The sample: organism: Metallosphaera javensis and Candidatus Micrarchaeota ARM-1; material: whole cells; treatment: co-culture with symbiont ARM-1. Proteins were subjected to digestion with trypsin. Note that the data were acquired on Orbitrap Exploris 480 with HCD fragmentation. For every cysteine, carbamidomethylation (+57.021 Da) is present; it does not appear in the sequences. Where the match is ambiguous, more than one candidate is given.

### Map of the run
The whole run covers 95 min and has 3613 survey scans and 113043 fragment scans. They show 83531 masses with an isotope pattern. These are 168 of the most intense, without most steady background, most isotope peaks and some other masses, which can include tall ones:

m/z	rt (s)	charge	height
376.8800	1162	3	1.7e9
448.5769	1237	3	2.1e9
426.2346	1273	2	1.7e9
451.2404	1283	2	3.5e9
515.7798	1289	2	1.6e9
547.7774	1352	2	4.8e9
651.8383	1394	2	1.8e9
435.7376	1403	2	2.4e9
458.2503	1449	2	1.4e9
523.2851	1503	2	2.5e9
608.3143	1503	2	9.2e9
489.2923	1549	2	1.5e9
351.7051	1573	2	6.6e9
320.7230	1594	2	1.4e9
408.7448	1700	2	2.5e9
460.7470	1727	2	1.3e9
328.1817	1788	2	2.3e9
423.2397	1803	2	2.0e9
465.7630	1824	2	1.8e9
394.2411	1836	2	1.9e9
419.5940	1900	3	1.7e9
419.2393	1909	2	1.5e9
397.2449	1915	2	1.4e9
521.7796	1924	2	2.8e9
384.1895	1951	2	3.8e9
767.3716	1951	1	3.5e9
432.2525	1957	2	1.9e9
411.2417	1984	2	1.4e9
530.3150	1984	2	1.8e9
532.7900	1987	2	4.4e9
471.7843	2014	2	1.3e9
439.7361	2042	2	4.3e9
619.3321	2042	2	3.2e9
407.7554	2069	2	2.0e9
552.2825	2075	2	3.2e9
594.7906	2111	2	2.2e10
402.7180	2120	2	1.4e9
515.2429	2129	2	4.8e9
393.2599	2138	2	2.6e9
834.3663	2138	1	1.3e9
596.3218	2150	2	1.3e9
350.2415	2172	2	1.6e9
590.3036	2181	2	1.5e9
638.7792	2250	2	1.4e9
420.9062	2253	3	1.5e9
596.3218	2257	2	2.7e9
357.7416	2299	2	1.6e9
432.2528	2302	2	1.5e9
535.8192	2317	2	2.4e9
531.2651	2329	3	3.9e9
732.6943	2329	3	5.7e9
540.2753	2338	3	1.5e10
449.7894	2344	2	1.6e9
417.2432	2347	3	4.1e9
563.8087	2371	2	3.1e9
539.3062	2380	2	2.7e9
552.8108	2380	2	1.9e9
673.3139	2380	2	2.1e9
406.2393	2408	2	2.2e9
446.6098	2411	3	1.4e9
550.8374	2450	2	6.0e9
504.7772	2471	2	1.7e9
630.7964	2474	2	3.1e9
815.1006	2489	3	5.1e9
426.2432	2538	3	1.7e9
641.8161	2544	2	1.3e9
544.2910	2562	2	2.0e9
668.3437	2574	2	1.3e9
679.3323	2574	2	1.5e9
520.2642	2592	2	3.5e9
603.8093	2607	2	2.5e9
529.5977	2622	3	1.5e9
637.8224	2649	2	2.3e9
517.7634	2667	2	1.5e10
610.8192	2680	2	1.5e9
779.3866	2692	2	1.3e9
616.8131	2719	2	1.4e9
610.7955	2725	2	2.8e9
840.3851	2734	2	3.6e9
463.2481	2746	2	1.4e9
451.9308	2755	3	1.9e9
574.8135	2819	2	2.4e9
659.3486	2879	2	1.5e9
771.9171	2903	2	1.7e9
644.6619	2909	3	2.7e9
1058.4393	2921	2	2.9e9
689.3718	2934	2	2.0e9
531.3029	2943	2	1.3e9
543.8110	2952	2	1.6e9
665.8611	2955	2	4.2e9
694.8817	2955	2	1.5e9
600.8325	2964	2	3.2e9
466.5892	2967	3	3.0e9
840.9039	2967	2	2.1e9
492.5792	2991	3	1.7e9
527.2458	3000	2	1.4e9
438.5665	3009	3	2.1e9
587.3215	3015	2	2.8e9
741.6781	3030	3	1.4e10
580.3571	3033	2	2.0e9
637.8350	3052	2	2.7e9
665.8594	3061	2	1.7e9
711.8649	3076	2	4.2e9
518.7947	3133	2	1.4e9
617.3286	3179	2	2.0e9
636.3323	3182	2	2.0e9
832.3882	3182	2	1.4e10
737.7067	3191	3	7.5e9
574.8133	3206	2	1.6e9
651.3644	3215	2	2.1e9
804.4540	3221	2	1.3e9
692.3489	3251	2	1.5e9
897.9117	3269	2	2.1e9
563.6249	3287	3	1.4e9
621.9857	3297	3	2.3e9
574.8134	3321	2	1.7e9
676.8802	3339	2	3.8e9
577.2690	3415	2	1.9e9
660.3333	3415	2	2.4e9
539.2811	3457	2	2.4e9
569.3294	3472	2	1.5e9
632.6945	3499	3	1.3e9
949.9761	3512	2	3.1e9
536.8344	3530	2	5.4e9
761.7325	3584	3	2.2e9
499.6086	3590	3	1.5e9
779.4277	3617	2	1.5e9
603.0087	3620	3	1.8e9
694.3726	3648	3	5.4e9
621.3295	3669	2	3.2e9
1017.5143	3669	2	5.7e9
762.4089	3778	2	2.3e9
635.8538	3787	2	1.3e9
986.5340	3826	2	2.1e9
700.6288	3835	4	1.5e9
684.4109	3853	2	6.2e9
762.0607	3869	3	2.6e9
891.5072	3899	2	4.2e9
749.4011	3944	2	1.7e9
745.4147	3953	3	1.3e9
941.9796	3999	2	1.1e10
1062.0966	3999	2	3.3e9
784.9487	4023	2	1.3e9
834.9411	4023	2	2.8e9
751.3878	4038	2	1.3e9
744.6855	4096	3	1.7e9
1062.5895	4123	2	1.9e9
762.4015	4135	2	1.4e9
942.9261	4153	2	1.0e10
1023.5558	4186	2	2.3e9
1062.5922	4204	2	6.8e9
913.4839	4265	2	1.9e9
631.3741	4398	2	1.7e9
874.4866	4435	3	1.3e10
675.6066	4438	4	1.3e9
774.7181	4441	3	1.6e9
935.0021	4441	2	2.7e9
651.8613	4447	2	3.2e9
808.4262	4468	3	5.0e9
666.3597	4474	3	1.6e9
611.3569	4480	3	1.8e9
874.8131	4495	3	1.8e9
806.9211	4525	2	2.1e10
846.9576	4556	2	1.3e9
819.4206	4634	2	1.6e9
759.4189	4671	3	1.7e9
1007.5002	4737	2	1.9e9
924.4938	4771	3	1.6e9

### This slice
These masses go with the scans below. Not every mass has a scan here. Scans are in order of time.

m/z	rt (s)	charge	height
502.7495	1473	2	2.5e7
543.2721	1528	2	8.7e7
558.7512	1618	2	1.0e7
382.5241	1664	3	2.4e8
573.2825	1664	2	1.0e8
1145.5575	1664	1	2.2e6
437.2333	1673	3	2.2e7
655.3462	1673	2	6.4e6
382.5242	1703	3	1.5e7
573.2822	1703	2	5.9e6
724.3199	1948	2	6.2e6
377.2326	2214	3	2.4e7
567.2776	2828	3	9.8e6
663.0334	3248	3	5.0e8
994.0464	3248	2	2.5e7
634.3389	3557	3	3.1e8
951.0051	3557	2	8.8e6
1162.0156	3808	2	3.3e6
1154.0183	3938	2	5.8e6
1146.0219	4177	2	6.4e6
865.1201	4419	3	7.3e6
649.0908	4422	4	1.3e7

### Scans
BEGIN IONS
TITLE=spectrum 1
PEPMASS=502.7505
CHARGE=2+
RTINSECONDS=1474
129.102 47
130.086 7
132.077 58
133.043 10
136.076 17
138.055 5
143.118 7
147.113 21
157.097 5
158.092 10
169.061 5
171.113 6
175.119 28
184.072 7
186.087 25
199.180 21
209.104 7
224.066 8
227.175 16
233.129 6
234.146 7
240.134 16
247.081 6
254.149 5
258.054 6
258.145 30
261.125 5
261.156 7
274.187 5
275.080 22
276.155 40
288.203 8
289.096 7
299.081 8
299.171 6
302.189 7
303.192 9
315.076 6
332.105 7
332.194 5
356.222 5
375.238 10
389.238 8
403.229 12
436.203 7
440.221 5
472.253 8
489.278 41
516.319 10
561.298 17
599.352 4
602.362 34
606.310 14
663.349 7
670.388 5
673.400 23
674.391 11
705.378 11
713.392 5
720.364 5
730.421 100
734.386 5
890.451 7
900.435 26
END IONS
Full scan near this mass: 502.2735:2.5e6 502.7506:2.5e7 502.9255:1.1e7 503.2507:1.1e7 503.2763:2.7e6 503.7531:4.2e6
ID: NCGALNSIR
Match probability: 99%
Peaks accounted for: 175.119: y1, 288.203: y2, 375.238: y3, 489.278: y4, 602.362: y5, 673.400: y6, 730.421: y7, 890.451: y8, 275.080: b2, 332.105: b3, 158.092: y1-17, 472.253: y4-17, 713.392: y7-17, 258.054: b2-17, 315.076: b3-17, 289.096: internal CGA, 299.171: internal ALN, 133.043: imm(C(cam))

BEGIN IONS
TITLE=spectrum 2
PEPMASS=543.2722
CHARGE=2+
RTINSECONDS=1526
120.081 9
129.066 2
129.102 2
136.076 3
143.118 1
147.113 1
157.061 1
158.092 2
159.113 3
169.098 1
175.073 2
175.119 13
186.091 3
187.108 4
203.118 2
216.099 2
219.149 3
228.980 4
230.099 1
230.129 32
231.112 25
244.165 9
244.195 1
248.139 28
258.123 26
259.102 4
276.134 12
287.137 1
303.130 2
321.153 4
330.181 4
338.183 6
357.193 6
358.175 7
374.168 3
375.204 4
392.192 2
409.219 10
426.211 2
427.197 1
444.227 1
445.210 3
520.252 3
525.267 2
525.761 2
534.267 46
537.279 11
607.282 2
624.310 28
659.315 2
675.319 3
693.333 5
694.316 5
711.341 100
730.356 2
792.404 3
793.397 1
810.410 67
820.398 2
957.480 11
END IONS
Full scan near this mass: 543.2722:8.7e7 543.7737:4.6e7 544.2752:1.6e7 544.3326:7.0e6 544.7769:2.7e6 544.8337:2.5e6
ID: QFVSSQAYR
Match probability: 99%
Peaks accounted for: 175.119: y1, 338.183: y2, 409.219: y3, 537.279: y4, 624.310: y5, 711.341: y6, 810.410: y7, 957.480: y8, 276.134: b2, 375.204: b3, 158.092: y1-17, 321.153: y2-17, 392.192: y3-17, 520.252: y4-17, 607.282: y5-17, 693.333: y6-18, 694.316: y6-17, 792.404: y7-18, 258.123: b2-18, 357.193: b3-18, 358.175: b3-17, 444.227: b4-18, 445.210: b4-17, 659.315: b6-18, 730.356: b7-18, 248.139: a2, 534.267: p-18^2+, 157.061: internal SS-18, 159.113: internal VS-28, 169.098: internal VS-18, 175.073: internal SS, 187.108: internal VS, 216.099: internal SQ, 287.137: internal SQA, 303.130: internal SSQ, 374.168: internal SSQA, 120.081: imm(F), 136.076: imm(Y)

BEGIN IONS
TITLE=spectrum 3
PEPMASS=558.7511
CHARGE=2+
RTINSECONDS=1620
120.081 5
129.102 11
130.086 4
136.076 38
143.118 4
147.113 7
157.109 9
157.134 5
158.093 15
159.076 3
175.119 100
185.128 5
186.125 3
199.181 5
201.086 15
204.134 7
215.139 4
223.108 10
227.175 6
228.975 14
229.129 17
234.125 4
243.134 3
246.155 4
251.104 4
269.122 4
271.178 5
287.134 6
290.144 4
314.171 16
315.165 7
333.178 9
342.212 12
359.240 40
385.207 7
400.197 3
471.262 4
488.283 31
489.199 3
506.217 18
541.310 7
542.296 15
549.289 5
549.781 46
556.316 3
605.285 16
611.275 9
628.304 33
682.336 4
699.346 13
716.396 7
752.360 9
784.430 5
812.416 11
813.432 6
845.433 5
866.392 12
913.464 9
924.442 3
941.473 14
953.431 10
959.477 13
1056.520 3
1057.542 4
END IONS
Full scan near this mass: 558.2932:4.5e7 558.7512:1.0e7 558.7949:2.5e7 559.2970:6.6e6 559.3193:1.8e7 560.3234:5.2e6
ID: YSNFVSEDR
Match probability: 99%
Peaks accounted for: 175.119: y1, 290.144: y2, 506.217: y4, 605.285: y5, 752.360: y6, 866.392: y7, 953.431: y8, 251.104: b2, 611.275: b5, 157.109: y1-18, 158.093: y1-17, 489.199: y4-17, 223.108: a2, 120.081: imm(F), 136.076: imm(Y)

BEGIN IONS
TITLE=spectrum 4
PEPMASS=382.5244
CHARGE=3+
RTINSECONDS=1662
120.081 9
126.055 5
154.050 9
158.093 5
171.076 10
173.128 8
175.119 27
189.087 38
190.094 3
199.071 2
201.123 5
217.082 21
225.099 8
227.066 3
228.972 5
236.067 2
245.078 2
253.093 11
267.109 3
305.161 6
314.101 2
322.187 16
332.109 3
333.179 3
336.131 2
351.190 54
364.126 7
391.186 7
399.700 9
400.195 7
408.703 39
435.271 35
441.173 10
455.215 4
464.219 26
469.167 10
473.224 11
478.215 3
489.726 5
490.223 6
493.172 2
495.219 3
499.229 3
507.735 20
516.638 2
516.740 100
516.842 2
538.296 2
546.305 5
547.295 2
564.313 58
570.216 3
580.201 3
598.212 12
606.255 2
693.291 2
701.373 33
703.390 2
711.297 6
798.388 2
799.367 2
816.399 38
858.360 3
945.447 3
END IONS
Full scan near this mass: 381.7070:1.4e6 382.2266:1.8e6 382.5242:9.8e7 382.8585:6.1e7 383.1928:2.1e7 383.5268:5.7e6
ID: ISEDHELFR
Match probability: 99%
Peaks accounted for: 175.119: y1, 322.187: y2, 435.271: y3, 564.313: y4, 701.373: y5, 351.190: y5^2+, 816.399: y6, 408.703: y6^2+, 945.447: y7, 473.224: y7^2+, 516.740: y8^2+, 201.123: b2, 711.297: b6, 158.093: y1-17, 305.161: y2-17, 546.305: y4-18, 798.388: y6-18, 799.367: y6-17, 399.700: y6-18^2+, 464.219: y7-18^2+, 507.735: y8-18^2+, 173.128: a2, 189.087: internal SE-28, 199.071: internal SE-18, 217.082: internal SE, 225.099: internal DH-28, 227.066: internal ED-18, 245.078: internal ED, 253.093: internal DH, 267.109: internal HE, 314.101: internal SED-18, 332.109: internal SED, 469.167: internal SEDH, 495.219: internal DHEL, 120.081: imm(F)

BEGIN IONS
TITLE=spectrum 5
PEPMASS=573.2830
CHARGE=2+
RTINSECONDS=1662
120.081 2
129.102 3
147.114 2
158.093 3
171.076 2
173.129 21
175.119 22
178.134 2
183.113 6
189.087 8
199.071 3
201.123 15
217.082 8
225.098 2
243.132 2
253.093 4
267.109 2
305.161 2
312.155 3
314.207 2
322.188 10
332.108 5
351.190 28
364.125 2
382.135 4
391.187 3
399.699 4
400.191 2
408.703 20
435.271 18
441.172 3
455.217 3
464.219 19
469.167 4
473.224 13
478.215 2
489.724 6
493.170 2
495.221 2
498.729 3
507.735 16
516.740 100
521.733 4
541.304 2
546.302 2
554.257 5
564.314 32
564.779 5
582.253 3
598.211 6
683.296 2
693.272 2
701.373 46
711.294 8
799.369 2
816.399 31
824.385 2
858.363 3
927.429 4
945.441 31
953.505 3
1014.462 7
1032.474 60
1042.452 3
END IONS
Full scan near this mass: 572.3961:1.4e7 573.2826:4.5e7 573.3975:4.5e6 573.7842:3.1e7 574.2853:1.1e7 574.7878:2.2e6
Same neutral mass as scan 4, in a different charge state and at about the same time. The peaks in common include that scan's y4, y5, y5^2+, y6, y6^2+, y7, y7^2+ and y8^2+.
ID: ISEDHELFR
Match probability: 99%
Peaks accounted for: 175.119: y1, 322.188: y2, 435.271: y3, 564.314: y4, 701.373: y5, 351.190: y5^2+, 816.399: y6, 408.703: y6^2+, 945.441: y7, 473.224: y7^2+, 1032.474: y8, 516.740: y8^2+, 201.123: b2, 582.253: b5, 711.294: b6, 824.385: b7, 158.093: y1-17, 305.161: y2-17, 546.302: y4-18, 799.369: y6-17, 399.699: y6-18^2+, 400.191: y6-17^2+, 927.429: y7-18, 464.219: y7-18^2+, 1014.462: y8-18, 507.735: y8-18^2+, 183.113: b2-18, 312.155: b3-18, 173.129: a2, 554.257: a5, 683.296: a6, 189.087: internal SE-28, 199.071: internal SE-18, 217.082: internal SE, 225.098: internal DH-28, 243.132: internal EL, 253.093: internal DH, 267.109: internal HE, 332.108: internal SED, 364.125: internal EDH-18, 382.135: internal EDH, 469.167: internal SEDH, 495.221: internal DHEL, 120.081: imm(F)

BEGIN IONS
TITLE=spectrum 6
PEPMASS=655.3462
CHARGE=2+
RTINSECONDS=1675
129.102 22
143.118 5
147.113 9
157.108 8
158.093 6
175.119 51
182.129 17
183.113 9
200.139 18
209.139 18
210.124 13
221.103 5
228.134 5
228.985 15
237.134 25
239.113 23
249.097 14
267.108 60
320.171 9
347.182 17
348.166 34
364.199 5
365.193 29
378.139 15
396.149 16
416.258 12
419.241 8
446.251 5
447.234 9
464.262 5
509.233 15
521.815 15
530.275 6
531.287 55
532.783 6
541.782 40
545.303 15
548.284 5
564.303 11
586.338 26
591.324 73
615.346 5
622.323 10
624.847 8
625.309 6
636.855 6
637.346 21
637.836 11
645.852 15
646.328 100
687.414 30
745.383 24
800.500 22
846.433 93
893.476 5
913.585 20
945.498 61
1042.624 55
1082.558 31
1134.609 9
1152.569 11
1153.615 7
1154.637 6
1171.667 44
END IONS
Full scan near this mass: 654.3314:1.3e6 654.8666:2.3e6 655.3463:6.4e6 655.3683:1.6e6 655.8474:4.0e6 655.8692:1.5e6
ID: QVHVTVN(+0.98)GIGER
Match probability: 98%
Peaks accounted for: 175.119: y1, 531.287: y5, 745.383: y7, 846.433: y8, 945.498: y9, 1082.558: y10, 541.782: y10^2+, 228.134: b2, 365.193: b3, 464.262: b4, 157.108: y1-18, 158.093: y1-17, 210.124: b2-18, 347.182: b3-18, 348.166: b3-17, 446.251: b4-18, 447.234: b4-17, 548.284: b5-17, 200.139: a2, 209.139: internal VH-28, 237.134: internal VH

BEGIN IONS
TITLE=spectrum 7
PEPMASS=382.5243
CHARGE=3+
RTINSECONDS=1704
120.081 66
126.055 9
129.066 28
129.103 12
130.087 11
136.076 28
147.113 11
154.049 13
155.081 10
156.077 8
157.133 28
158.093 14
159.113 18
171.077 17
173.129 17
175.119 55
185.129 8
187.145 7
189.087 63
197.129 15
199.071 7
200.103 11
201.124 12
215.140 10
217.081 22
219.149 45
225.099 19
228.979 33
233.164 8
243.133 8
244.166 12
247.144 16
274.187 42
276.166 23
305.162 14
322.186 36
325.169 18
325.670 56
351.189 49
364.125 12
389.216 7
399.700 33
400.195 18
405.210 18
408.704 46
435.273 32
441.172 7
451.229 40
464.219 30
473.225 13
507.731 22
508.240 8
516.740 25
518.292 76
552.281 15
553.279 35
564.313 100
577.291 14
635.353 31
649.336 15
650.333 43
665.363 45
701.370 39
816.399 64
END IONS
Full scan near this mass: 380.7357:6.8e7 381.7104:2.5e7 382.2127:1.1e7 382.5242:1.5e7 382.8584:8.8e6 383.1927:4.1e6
Same precursor as scan 4. The peaks in common include that scan's y3, y4, y5, y5^2+, y6, y6^2+, y7^2+ and y8^2+.
ID: ISEDHELFR
Match probability: 99%
Peaks accounted for: 175.119: y1, 322.186: y2, 435.273: y3, 564.313: y4, 701.370: y5, 351.189: y5^2+, 816.399: y6, 408.704: y6^2+, 473.225: y7^2+, 516.740: y8^2+, 201.124: b2, 158.093: y1-17, 305.162: y2-17, 399.700: y6-18^2+, 400.195: y6-17^2+, 464.219: y7-18^2+, 507.731: y8-18^2+, 173.129: a2, 189.087: internal SE-28, 199.071: internal SE-18, 215.140: internal EL-28, 217.081: internal SE, 243.133: internal EL, 120.081: imm(F)

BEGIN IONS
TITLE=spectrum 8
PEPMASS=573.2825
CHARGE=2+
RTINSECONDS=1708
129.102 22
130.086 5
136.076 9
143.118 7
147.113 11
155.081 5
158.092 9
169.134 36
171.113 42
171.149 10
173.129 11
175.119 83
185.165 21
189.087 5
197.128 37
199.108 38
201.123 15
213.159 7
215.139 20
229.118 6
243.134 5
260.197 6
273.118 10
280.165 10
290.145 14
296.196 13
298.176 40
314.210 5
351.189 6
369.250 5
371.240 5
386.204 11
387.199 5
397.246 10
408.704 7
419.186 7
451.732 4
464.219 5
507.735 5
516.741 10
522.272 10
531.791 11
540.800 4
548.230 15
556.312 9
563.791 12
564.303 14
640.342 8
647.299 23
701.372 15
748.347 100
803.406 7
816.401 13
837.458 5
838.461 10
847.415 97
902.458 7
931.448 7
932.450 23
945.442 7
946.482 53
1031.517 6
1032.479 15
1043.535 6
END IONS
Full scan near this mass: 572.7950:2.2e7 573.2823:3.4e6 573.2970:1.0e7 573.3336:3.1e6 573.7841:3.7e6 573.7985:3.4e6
The same neutral mass as scan 7, at another charge and at about the same time. Recurring here: that scan's b2, y1, y5, y5^2+, y6, y6^2+ and y8^2+.
ID: ISEDHELFR
Match probability: 99%
Peaks accounted for: 175.119: y1, 701.372: y5, 351.189: y5^2+, 816.401: y6, 408.704: y6^2+, 945.442: y7, 1032.479: y8, 516.741: y8^2+, 201.123: b2, 158.092: y1-17, 464.219: y7-18^2+, 507.735: y8-18^2+, 173.129: a2
Likely interfering peptide: TPVVTVEEDR (2+, m/z 572.79): 199.108: b2, 290.145: y2, 298.176: b3, 397.246: b4, 419.186: y3, 548.230: y4, 647.299: y5, 748.347: y6, 847.415: y7, 946.482: y8, 1043.535: y9

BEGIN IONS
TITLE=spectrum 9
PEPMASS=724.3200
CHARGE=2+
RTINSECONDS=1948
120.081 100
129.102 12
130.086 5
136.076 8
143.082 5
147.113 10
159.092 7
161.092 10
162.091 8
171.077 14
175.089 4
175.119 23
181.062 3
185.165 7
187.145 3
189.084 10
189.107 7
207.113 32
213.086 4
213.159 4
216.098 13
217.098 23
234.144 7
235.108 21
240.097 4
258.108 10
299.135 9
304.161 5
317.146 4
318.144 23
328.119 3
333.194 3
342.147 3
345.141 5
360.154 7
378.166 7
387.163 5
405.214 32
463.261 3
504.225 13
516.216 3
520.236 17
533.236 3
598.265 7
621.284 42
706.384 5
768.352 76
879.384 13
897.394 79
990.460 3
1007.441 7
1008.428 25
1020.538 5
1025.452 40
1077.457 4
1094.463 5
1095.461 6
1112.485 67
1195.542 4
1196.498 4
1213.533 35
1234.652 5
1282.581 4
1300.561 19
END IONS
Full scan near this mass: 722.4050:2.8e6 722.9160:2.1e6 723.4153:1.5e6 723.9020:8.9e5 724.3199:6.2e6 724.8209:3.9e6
ID: FSTSQEFTDTER
Match probability: 99%
Peaks accounted for: 175.119: y1, 304.161: y2, 520.236: y4, 621.284: y5, 768.352: y6, 897.394: y7, 1025.452: y8, 1112.485: y9, 1213.533: y10, 1300.561: y11, 235.108: b2, 879.384: y7-18, 1007.441: y8-18, 1008.428: y8-17, 504.225: y8-18^2+, 1095.461: y9-17, 1196.498: y10-17, 598.265: y10-18^2+, 217.098: b2-18, 318.144: b3-18, 533.236: b5-18, 207.113: a2, 216.098: internal SQ, 240.097: internal QE-18, 258.108: internal QE, 299.135: internal TSQ-18, 317.146: internal TSQ, 345.141: internal SQE, 360.154: internal EFT-18, 378.166: internal EFT, 120.081: imm(F)

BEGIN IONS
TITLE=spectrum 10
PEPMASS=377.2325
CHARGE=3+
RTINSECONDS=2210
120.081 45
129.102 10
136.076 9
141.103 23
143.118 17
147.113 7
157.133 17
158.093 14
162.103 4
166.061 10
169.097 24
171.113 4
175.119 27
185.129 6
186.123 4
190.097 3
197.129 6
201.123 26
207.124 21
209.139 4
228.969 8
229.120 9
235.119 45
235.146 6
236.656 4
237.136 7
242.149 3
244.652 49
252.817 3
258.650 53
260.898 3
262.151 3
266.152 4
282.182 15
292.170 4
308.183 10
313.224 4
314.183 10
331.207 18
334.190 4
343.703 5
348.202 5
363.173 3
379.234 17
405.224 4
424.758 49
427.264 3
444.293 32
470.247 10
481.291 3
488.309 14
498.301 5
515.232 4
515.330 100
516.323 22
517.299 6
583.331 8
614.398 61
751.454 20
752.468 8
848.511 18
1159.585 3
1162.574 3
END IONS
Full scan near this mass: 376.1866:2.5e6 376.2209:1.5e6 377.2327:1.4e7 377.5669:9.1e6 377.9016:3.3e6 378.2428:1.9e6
ID: PALPHVAIGVR
Match probability: 99%
Peaks accounted for: 175.119: y1, 331.207: y3, 444.293: y4, 515.330: y5, 614.398: y6, 751.454: y7, 848.511: y8, 424.758: y8^2+, 169.097: b2, 282.182: b3, 379.234: b4, 258.650: b5^2+, 308.183: b6^2+, 343.703: b7^2+, 158.093: y1-17, 314.183: y3-17, 427.264: y4-17, 498.301: y5-17, 141.103: a2, 143.118: internal VA-28, 157.133: internal AL-28, 171.113: internal VA, 185.129: internal AL, 207.124: internal PH-28, 209.139: internal HV-28, 235.119: internal PH, 237.136: internal HV, 242.149: internal AIG, 334.190: internal PHV, 348.202: internal LPH, 405.224: internal PHVA

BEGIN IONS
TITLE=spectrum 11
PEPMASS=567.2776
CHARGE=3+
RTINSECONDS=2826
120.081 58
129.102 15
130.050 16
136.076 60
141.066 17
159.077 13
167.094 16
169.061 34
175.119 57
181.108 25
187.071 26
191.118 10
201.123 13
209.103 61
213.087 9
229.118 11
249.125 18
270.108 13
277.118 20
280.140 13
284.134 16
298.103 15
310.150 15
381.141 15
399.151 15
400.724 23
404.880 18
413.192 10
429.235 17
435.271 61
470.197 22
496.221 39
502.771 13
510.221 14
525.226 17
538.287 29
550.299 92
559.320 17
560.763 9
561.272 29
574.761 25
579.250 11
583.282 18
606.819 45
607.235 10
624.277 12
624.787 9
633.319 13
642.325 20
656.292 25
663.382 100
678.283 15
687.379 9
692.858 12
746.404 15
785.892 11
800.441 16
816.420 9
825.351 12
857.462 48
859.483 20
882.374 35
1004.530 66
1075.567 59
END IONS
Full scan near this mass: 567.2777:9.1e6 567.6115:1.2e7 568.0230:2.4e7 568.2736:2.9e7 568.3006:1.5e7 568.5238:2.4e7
ID: EGETAHAFGHLDFIR
Match probability: 99%
Peaks accounted for: 175.119: y1, 435.271: y3, 550.299: y4, 663.382: y5, 800.441: y6, 400.724: y6^2+, 857.462: y7, 429.235: y7^2+, 1004.530: y8, 502.771: y8^2+, 1075.567: y9, 538.287: y9^2+, 606.819: y10^2+, 692.858: y12^2+, 785.892: y14^2+, 187.071: b2, 169.061: b2-18, 298.103: b3-18, 399.151: b4-18, 678.283: b7-18, 825.351: b8-18, 882.374: b9-18, 510.221: b10-18^2+, 624.277: b12-18^2+, 159.077: a2, 561.272: p-18^3+, 181.108: internal AH-28, 201.123: internal LD-28, 209.103: internal AH, 229.118: internal LD, 280.140: internal AHA, 310.150: internal TAH, 413.192: internal HAFG, 120.081: imm(F)

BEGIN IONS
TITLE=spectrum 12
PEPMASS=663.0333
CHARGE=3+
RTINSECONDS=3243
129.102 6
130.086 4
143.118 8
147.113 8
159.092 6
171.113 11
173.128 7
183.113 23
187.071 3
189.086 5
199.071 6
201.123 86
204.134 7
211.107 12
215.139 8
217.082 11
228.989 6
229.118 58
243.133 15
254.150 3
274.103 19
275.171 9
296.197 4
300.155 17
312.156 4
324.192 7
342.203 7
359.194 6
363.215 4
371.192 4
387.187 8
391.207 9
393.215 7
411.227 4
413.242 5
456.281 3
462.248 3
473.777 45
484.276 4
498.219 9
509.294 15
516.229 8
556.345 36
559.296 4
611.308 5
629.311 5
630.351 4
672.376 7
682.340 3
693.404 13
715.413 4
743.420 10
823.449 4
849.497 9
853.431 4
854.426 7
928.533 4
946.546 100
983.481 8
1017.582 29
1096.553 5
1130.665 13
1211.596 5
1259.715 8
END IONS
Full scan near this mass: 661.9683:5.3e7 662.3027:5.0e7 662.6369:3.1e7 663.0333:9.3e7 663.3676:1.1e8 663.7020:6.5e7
ID: EVISEGLELAPGVHPALAGK
Match probability: 99%
Peaks accounted for: 147.113: y1, 204.134: y2, 275.171: y3, 556.345: y6, 693.404: y7, 849.497: y9, 946.546: y10, 473.777: y10^2+, 1017.582: y11, 509.294: y11^2+, 1130.665: y12, 1259.715: y13, 715.413: y15^2+, 823.449: y17^2+, 229.118: b2, 342.203: b3, 129.102: y1-18, 130.086: y1-17, 211.107: b2-18, 324.192: b3-18, 411.227: b4-18, 201.123: a2, 143.118: internal GL-28, 171.113: internal GL, 187.071: internal EG, 189.086: internal SE-28, 199.071: internal SE-18, 215.139: internal LE-28, 217.082: internal SE, 243.133: internal LE, 254.150: internal PGV, 274.103: internal SEG, 300.155: internal EGL, 387.187: internal ISEG, 391.207: internal PGVH, 413.242: internal GLEL, 559.296: internal PGVHPA

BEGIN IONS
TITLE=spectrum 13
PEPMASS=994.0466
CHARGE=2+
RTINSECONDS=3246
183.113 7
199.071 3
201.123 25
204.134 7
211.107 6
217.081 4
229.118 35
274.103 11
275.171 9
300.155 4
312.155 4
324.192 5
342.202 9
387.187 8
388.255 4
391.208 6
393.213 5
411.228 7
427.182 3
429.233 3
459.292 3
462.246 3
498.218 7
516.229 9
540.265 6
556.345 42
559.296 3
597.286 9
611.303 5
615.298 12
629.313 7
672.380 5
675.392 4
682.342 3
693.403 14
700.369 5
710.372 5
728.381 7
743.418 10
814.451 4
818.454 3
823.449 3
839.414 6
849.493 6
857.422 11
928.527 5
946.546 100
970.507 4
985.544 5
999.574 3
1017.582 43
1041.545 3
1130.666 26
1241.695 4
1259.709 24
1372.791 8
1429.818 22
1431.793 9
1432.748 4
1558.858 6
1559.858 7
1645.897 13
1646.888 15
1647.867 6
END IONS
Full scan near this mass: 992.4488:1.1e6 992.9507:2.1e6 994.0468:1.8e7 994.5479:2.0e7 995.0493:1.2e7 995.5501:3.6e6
Same neutral mass as scan 12, in a different charge state and at about the same time. Shared peaks include scan 12's y6, y7, y9, y10, y11, y12, y13 and y17^2+.
ID: EVISEGLELAPGVHPALAGK
Match probability: 99%
Peaks accounted for: 204.134: y2, 275.171: y3, 388.255: y4, 459.292: y5, 556.345: y6, 693.403: y7, 849.493: y9, 946.546: y10, 1017.582: y11, 1130.666: y12, 1259.709: y13, 1372.791: y14, 1429.818: y15, 1558.858: y16, 1645.897: y17, 823.449: y17^2+, 229.118: b2, 342.202: b3, 429.233: b4, 615.298: b6, 728.381: b7, 857.422: b8, 970.507: b9, 1041.545: b10, 1241.695: y13-18, 211.107: b2-18, 324.192: b3-18, 411.228: b4-18, 540.265: b5-18, 597.286: b6-18, 710.372: b7-18, 839.414: b8-18, 201.123: a2, 199.071: internal SE-18, 217.081: internal SE, 274.103: internal SEG, 300.155: internal EGL, 387.187: internal ISEG, 391.208: internal PGVH, 559.296: internal PGVHPA, 1559.858: y16 13C, 1646.888: y17 13C

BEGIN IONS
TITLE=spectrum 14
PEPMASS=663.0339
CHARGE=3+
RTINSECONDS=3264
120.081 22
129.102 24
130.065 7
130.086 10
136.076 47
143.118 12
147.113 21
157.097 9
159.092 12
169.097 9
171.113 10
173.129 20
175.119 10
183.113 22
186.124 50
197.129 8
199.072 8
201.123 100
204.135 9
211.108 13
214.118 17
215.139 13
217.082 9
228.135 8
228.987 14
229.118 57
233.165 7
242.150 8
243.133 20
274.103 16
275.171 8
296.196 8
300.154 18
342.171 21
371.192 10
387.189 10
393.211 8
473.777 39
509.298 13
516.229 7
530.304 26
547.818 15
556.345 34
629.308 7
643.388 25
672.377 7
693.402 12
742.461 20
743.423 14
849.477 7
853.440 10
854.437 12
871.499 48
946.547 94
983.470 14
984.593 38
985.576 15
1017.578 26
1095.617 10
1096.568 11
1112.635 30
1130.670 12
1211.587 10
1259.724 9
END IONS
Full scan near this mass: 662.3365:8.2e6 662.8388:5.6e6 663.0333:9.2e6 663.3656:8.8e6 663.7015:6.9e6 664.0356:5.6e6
The same neutral mass as scan 13, in a different charge state and at about the same time. Recurring here: scan 13's b2, y2, y3, y6, y7, y10, y11 and y12.
ID: EVISEGLELAPGVHPALAGK
Match probability: 99%
Peaks accounted for: 147.113: y1, 204.135: y2, 275.171: y3, 556.345: y6, 693.402: y7, 946.547: y10, 473.777: y10^2+, 1017.578: y11, 509.298: y11^2+, 1130.670: y12, 229.118: b2, 129.102: y1-18, 130.086: y1-17, 186.124: y2-18, 211.108: b2-18, 201.123: a2, 242.150: internal LAG, 274.103: internal SEG, 300.154: internal EGL, 387.189: internal ISEG

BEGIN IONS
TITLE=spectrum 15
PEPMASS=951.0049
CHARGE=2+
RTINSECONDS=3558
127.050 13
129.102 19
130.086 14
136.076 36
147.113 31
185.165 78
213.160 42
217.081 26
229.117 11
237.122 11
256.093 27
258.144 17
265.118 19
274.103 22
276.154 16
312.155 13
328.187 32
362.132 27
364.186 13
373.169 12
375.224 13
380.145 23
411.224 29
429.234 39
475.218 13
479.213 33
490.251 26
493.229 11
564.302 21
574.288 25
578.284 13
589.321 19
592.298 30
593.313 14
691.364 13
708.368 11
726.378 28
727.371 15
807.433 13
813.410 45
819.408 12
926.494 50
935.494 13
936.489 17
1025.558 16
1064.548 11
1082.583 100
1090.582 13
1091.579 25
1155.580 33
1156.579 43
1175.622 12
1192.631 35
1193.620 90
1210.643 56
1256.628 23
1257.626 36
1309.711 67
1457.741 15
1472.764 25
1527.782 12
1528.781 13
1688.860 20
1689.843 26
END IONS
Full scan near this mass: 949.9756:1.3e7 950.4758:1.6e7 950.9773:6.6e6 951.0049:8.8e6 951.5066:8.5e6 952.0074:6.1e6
ID: VIDTYVQGVLSHVDVEK
Match probability: 99%
Peaks accounted for: 147.113: y1, 276.154: y2, 375.224: y3, 490.251: y4, 589.321: y5, 726.378: y6, 813.410: y7, 926.494: y8, 1025.558: y9, 1082.583: y10, 1210.643: y11, 1309.711: y12, 1472.764: y13, 1688.860: y15, 213.160: b2, 328.187: b3, 429.234: b4, 592.298: b5, 691.364: b6, 1175.622: b11, 129.102: y1-18, 130.086: y1-17, 258.144: y2-18, 708.368: y6-18, 1192.631: y11-18, 1193.620: y11-17, 411.224: b4-18, 574.288: b5-18, 185.165: a2, 564.302: a5, 217.081: internal DT, 229.117: internal ID, 237.122: internal TY-28, 265.118: internal TY, 362.132: internal DTY-18, 364.186: internal TYV, 380.145: internal DTY, 479.213: internal DTYV, 493.229: internal IDTY, 136.076: imm(Y)

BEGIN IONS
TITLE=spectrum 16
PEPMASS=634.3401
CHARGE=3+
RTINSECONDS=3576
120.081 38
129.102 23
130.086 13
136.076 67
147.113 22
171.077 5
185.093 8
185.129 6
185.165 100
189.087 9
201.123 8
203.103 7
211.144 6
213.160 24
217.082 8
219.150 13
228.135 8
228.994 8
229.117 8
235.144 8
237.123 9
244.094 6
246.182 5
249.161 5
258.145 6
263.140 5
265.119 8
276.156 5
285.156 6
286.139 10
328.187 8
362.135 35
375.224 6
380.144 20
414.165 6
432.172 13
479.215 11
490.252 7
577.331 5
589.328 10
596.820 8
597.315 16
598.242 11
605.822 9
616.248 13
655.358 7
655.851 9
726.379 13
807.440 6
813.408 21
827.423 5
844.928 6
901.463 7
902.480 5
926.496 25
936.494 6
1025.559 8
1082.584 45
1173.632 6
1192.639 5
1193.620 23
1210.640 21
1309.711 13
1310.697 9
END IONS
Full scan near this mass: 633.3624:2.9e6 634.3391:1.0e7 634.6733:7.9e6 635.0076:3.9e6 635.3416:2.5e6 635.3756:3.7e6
Same neutral mass as scan 15, in a different charge state and at about the same time. The peaks in common include scan 15's y4, y6, y7, y8, y9, y10, y11 and y12.
ID: VIDTYVQGVLSHVDVEK
Match probability: 99%
Peaks accounted for: 147.113: y1, 276.156: y2, 375.224: y3, 490.252: y4, 726.379: y6, 813.408: y7, 926.496: y8, 1025.559: y9, 1082.584: y10, 1210.640: y11, 605.822: y11^2+, 1309.711: y12, 655.358: y12^2+, 844.928: y15^2+, 901.463: y16^2+, 213.160: b2, 328.187: b3, 129.102: y1-18, 130.086: y1-17, 258.145: y2-18, 1192.639: y11-18, 1193.620: y11-17, 596.820: y11-18^2+, 597.315: y11-17^2+, 185.165: a2, 189.087: internal DT-28, 201.123: internal LS, 217.082: internal DT, 228.135: internal VQ, 229.117: internal ID, 235.144: internal YV-28, 237.123: internal TY-28, 263.140: internal YV, 265.119: internal TY, 285.156: internal VQG, 362.135: internal DTY-18, 380.144: internal DTY, 479.215: internal DTYV, 136.076: imm(Y)

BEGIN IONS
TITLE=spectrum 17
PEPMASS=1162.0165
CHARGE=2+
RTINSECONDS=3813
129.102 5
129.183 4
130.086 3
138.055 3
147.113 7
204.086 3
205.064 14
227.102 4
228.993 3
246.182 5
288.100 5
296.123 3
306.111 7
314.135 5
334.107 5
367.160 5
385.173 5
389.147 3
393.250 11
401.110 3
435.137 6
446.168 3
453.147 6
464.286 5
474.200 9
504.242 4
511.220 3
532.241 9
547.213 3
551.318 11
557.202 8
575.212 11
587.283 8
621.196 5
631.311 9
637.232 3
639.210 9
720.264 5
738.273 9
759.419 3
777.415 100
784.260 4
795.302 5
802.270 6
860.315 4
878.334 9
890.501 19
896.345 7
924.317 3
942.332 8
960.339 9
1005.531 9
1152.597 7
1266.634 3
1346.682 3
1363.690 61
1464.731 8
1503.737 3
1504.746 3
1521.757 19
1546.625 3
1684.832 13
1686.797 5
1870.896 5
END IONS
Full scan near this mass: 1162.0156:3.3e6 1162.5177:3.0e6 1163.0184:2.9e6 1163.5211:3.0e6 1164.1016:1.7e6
ID: M(+15.99)GTM(+15.99)GEYGTPNFDIPESAFVK
Match probability: 99%
Peaks accounted for: 147.113: y1, 246.182: y2, 393.250: y3, 464.286: y4, 551.318: y5, 777.415: y7, 890.501: y8, 1005.531: y9, 1152.597: y10, 1266.634: y11, 1363.690: y12, 1464.731: y13, 1521.757: y14, 1684.832: y15, 1870.896: y17, 205.064: b2, 306.111: b3, 453.147: b4, 639.210: b6, 802.270: b7, 960.339: b9, 1546.625: b14, 129.102: y1-18, 130.086: y1-17, 1503.737: y14-18, 1504.746: y14-17, 288.100: b3-18, 389.147: b4-64, 435.137: b4-18, 446.168: b5-64, 575.212: b6-64, 621.196: b6-18, 738.273: b7-64, 784.260: b7-18, 795.302: b8-64, 896.345: b9-64, 942.332: b9-18, 227.102: internal PE, 296.123: internal PES-18, 314.135: internal PES, 334.107: internal M(+15.99)GE, 385.173: internal PESA, 474.200: internal PNFD, 532.241: internal PESAF, 587.283: internal PNFDI, 631.311: internal PESAFV

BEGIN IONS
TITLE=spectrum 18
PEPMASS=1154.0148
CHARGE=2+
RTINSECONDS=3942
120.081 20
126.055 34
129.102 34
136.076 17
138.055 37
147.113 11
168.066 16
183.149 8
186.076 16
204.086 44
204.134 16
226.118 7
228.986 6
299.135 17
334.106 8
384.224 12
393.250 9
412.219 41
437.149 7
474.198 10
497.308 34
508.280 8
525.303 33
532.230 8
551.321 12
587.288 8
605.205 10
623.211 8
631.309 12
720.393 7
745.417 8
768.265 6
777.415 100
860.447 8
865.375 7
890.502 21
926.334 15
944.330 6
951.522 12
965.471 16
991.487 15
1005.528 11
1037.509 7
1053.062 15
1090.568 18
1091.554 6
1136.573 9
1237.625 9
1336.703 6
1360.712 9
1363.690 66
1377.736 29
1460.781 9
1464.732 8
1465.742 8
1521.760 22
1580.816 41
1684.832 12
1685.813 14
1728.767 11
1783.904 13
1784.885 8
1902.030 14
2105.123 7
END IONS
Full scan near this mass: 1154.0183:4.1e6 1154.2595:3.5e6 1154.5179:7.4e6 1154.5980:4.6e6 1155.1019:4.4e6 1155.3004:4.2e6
Relative to scan 17, the neutral mass is about 16.00 Da lighter. Recurring here: scan 17's y5, y7, y8, y9, y12, y13, y14 and y15. Shifted by that mass: scan 17's b4 to 437.149, b6 to 623.211, b9 to 944.330.
ID: MGTM(+15.99)GEYGTPNFDIPESAFVK
Match probability: 75%
Competing matches: M(+15.99)GTMGEYGTPNFDIPESAFVK, probability 20%
Positional isomers that this scan does not fully resolve.
Peaks accounted for, assuming the first: 147.113: y1, 393.250: y3, 551.321: y5, 777.415: y7, 890.502: y8, 1005.528: y9, 1363.690: y12, 1464.732: y13, 1521.760: y14, 1684.832: y15, 437.149: b4, 623.211: b6, 944.330: b9, 129.102: y1-18, 605.205: b6-18, 768.265: b7-18, 926.334: b9-18, 334.106: internal M(+15.99)GE, 474.198: internal PNFD, 631.309: internal PESAFV, 120.081: imm(F), 136.076: imm(Y), 1465.742: y13 13C

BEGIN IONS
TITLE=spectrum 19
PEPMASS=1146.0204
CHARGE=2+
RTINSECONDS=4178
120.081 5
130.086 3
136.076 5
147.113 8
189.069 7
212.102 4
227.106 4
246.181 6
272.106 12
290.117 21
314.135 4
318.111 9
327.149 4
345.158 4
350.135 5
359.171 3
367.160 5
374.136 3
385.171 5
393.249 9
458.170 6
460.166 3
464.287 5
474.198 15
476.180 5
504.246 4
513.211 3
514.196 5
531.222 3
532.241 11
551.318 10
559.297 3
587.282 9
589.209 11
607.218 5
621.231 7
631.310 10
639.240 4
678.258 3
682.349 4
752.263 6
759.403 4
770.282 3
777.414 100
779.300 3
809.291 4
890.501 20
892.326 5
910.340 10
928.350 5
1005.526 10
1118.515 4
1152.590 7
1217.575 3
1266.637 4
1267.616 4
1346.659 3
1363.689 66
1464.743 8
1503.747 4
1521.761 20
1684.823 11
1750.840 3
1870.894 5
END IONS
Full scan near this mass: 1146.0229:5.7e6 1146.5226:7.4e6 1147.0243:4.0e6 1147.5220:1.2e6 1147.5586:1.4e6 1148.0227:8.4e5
Compared with scan 17, the neutral mass is about 31.99 Da lighter. Recurring here: that scan's y9, y10, y11, y12, y13, y14, y15 and y17. Moved by the same mass: scan 17's b6 to 607.218, b7 to 770.282, b9 to 928.350.
ID: MGTMGEYGTPNFDIPESAFVK
Match probability: 99%
Peaks accounted for: 147.113: y1, 246.181: y2, 393.249: y3, 464.287: y4, 551.318: y5, 777.414: y7, 890.501: y8, 1005.526: y9, 1152.590: y10, 1266.637: y11, 1363.689: y12, 682.349: y12^2+, 1464.743: y13, 1521.761: y14, 1684.823: y15, 1870.894: y17, 189.069: b2, 290.117: b3, 607.218: b6, 770.282: b7, 928.350: b9, 130.086: y1-17, 759.403: y7-18, 1346.659: y12-17, 1503.747: y14-18, 272.106: b3-18, 460.166: b5-18, 589.209: b6-18, 809.291: b8-18, 910.340: b9-18, 212.102: internal PN, 314.135: internal PES, 318.111: internal MGE, 350.135: internal GEY, 359.171: internal PNF, 385.171: internal PESA, 474.198: internal PNFD, 532.241: internal PESAF, 587.282: internal PNFDI, 631.310: internal PESAFV, 120.081: imm(F), 136.076: imm(Y)

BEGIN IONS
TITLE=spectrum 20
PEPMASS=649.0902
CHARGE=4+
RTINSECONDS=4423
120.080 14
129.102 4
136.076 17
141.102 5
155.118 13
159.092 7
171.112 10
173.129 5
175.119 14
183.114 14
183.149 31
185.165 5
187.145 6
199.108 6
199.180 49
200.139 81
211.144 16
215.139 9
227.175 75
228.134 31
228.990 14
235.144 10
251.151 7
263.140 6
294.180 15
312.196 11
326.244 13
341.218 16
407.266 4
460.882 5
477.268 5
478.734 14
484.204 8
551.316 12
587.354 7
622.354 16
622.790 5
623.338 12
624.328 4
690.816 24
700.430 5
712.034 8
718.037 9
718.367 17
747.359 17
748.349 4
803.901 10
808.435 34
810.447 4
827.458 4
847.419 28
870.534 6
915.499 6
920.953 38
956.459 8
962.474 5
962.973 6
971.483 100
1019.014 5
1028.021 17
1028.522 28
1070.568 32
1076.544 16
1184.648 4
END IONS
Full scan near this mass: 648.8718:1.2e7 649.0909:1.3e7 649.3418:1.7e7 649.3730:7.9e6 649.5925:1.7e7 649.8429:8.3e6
ID: NLLTPLTFSLIHATDFADRYER
Match probability: 99%
Peaks accounted for: 175.119: y1, 956.459: y7, 478.734: y7^2+, 690.816: y11^2+, 460.882: y11^3+, 747.359: y12^2+, 803.901: y13^2+, 847.419: y14^2+, 920.953: y15^2+, 971.483: y16^2+, 1028.021: y17^2+, 1076.544: y18^2+, 718.037: y18^3+, 228.134: b2, 341.218: b3, 962.474: y16-18^2+, 962.973: y16-17^2+, 1019.014: y17-18^2+, 810.447: b15-18^2+, 200.139: a2, 171.112: internal TP-28, 183.149: internal PL-28, 187.145: internal LT-28, 199.108: internal TP, 199.180: internal LL-28, 211.144: internal PL, 215.139: internal LT, 227.175: internal LL, 251.151: internal IH, 120.080: imm(F), 136.076: imm(Y), 718.367: y18^3+ 13C, 1028.522: y17^2+ 13C

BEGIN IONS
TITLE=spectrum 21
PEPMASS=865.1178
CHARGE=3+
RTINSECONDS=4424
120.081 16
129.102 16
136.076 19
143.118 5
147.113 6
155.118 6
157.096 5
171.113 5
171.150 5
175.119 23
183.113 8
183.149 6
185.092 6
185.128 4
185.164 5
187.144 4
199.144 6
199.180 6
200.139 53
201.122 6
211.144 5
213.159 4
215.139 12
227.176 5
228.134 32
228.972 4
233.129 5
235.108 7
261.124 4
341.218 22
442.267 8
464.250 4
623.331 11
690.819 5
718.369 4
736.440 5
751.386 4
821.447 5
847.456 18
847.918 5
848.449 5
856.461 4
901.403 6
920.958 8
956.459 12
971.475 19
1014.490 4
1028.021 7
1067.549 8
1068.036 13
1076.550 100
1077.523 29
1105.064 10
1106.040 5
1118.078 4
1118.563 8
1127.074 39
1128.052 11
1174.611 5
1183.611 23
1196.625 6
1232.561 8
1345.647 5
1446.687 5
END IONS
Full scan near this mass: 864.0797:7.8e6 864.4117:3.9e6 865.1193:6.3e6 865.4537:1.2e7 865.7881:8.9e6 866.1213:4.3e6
The same neutral mass as scan 20, at another charge and at about the same time. The peaks in common include that scan's b3, y1, y7, y11^2+, y15^2+, y16^2+, y17^2+ and y18^2+.
ID: NLLTPLTFSLIHATDFADRYER
Match probability: 90%
Peaks accounted for: 175.119: y1, 623.331: y4, 956.459: y7, 690.819: y11^2+, 920.958: y15^2+, 971.475: y16^2+, 1028.021: y17^2+, 1076.550: y18^2+, 1127.074: y19^2+, 1183.611: y20^2+, 228.134: b2, 341.218: b3, 442.267: b4, 1067.549: y18-18^2+, 1068.036: y18-17^2+, 1118.078: y19-18^2+, 1118.563: y19-17^2+, 1174.611: y20-18^2+, 200.139: a2, 183.113: internal SL-18, 183.149: internal PL-28, 187.144: internal LT-28, 199.180: internal LL-28, 201.122: internal SL, 211.144: internal PL, 215.139: internal LT, 227.176: internal LL, 235.108: internal FS, 120.081: imm(F), 136.076: imm(Y)

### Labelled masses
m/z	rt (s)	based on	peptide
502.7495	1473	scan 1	NCGALNSIR
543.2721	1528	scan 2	QFVSSQAYR
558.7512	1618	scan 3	YSNFVSEDR
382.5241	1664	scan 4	ISEDHELFR
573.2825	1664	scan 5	ISEDHELFR
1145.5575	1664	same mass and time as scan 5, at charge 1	ISEDHELFR
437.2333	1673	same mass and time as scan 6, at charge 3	QVHVTVN(+0.98)GIGER
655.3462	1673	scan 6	QVHVTVN(+0.98)GIGER
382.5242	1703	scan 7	ISEDHELFR
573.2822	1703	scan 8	ISEDHELFR
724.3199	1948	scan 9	FSTSQEFTDTER
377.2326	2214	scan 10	PALPHVAIGVR
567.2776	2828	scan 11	EGETAHAFGHLDFIR
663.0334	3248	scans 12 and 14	EVISEGLELAPGVHPALAGK
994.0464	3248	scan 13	EVISEGLELAPGVHPALAGK
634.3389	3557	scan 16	VIDTYVQGVLSHVDVEK
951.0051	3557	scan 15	VIDTYVQGVLSHVDVEK
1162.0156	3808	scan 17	M(+15.99)GTM(+15.99)GEYGTPNFDIPESAFVK
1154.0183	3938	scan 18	MGTM(+15.99)GEYGTPNFDIPESAFVK (site uncertain)
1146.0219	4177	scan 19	MGTMGEYGTPNFDIPESAFVK
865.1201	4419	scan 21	NLLTPLTFSLIHATDFADRYER
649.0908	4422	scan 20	NLLTPLTFSLIHATDFADRYER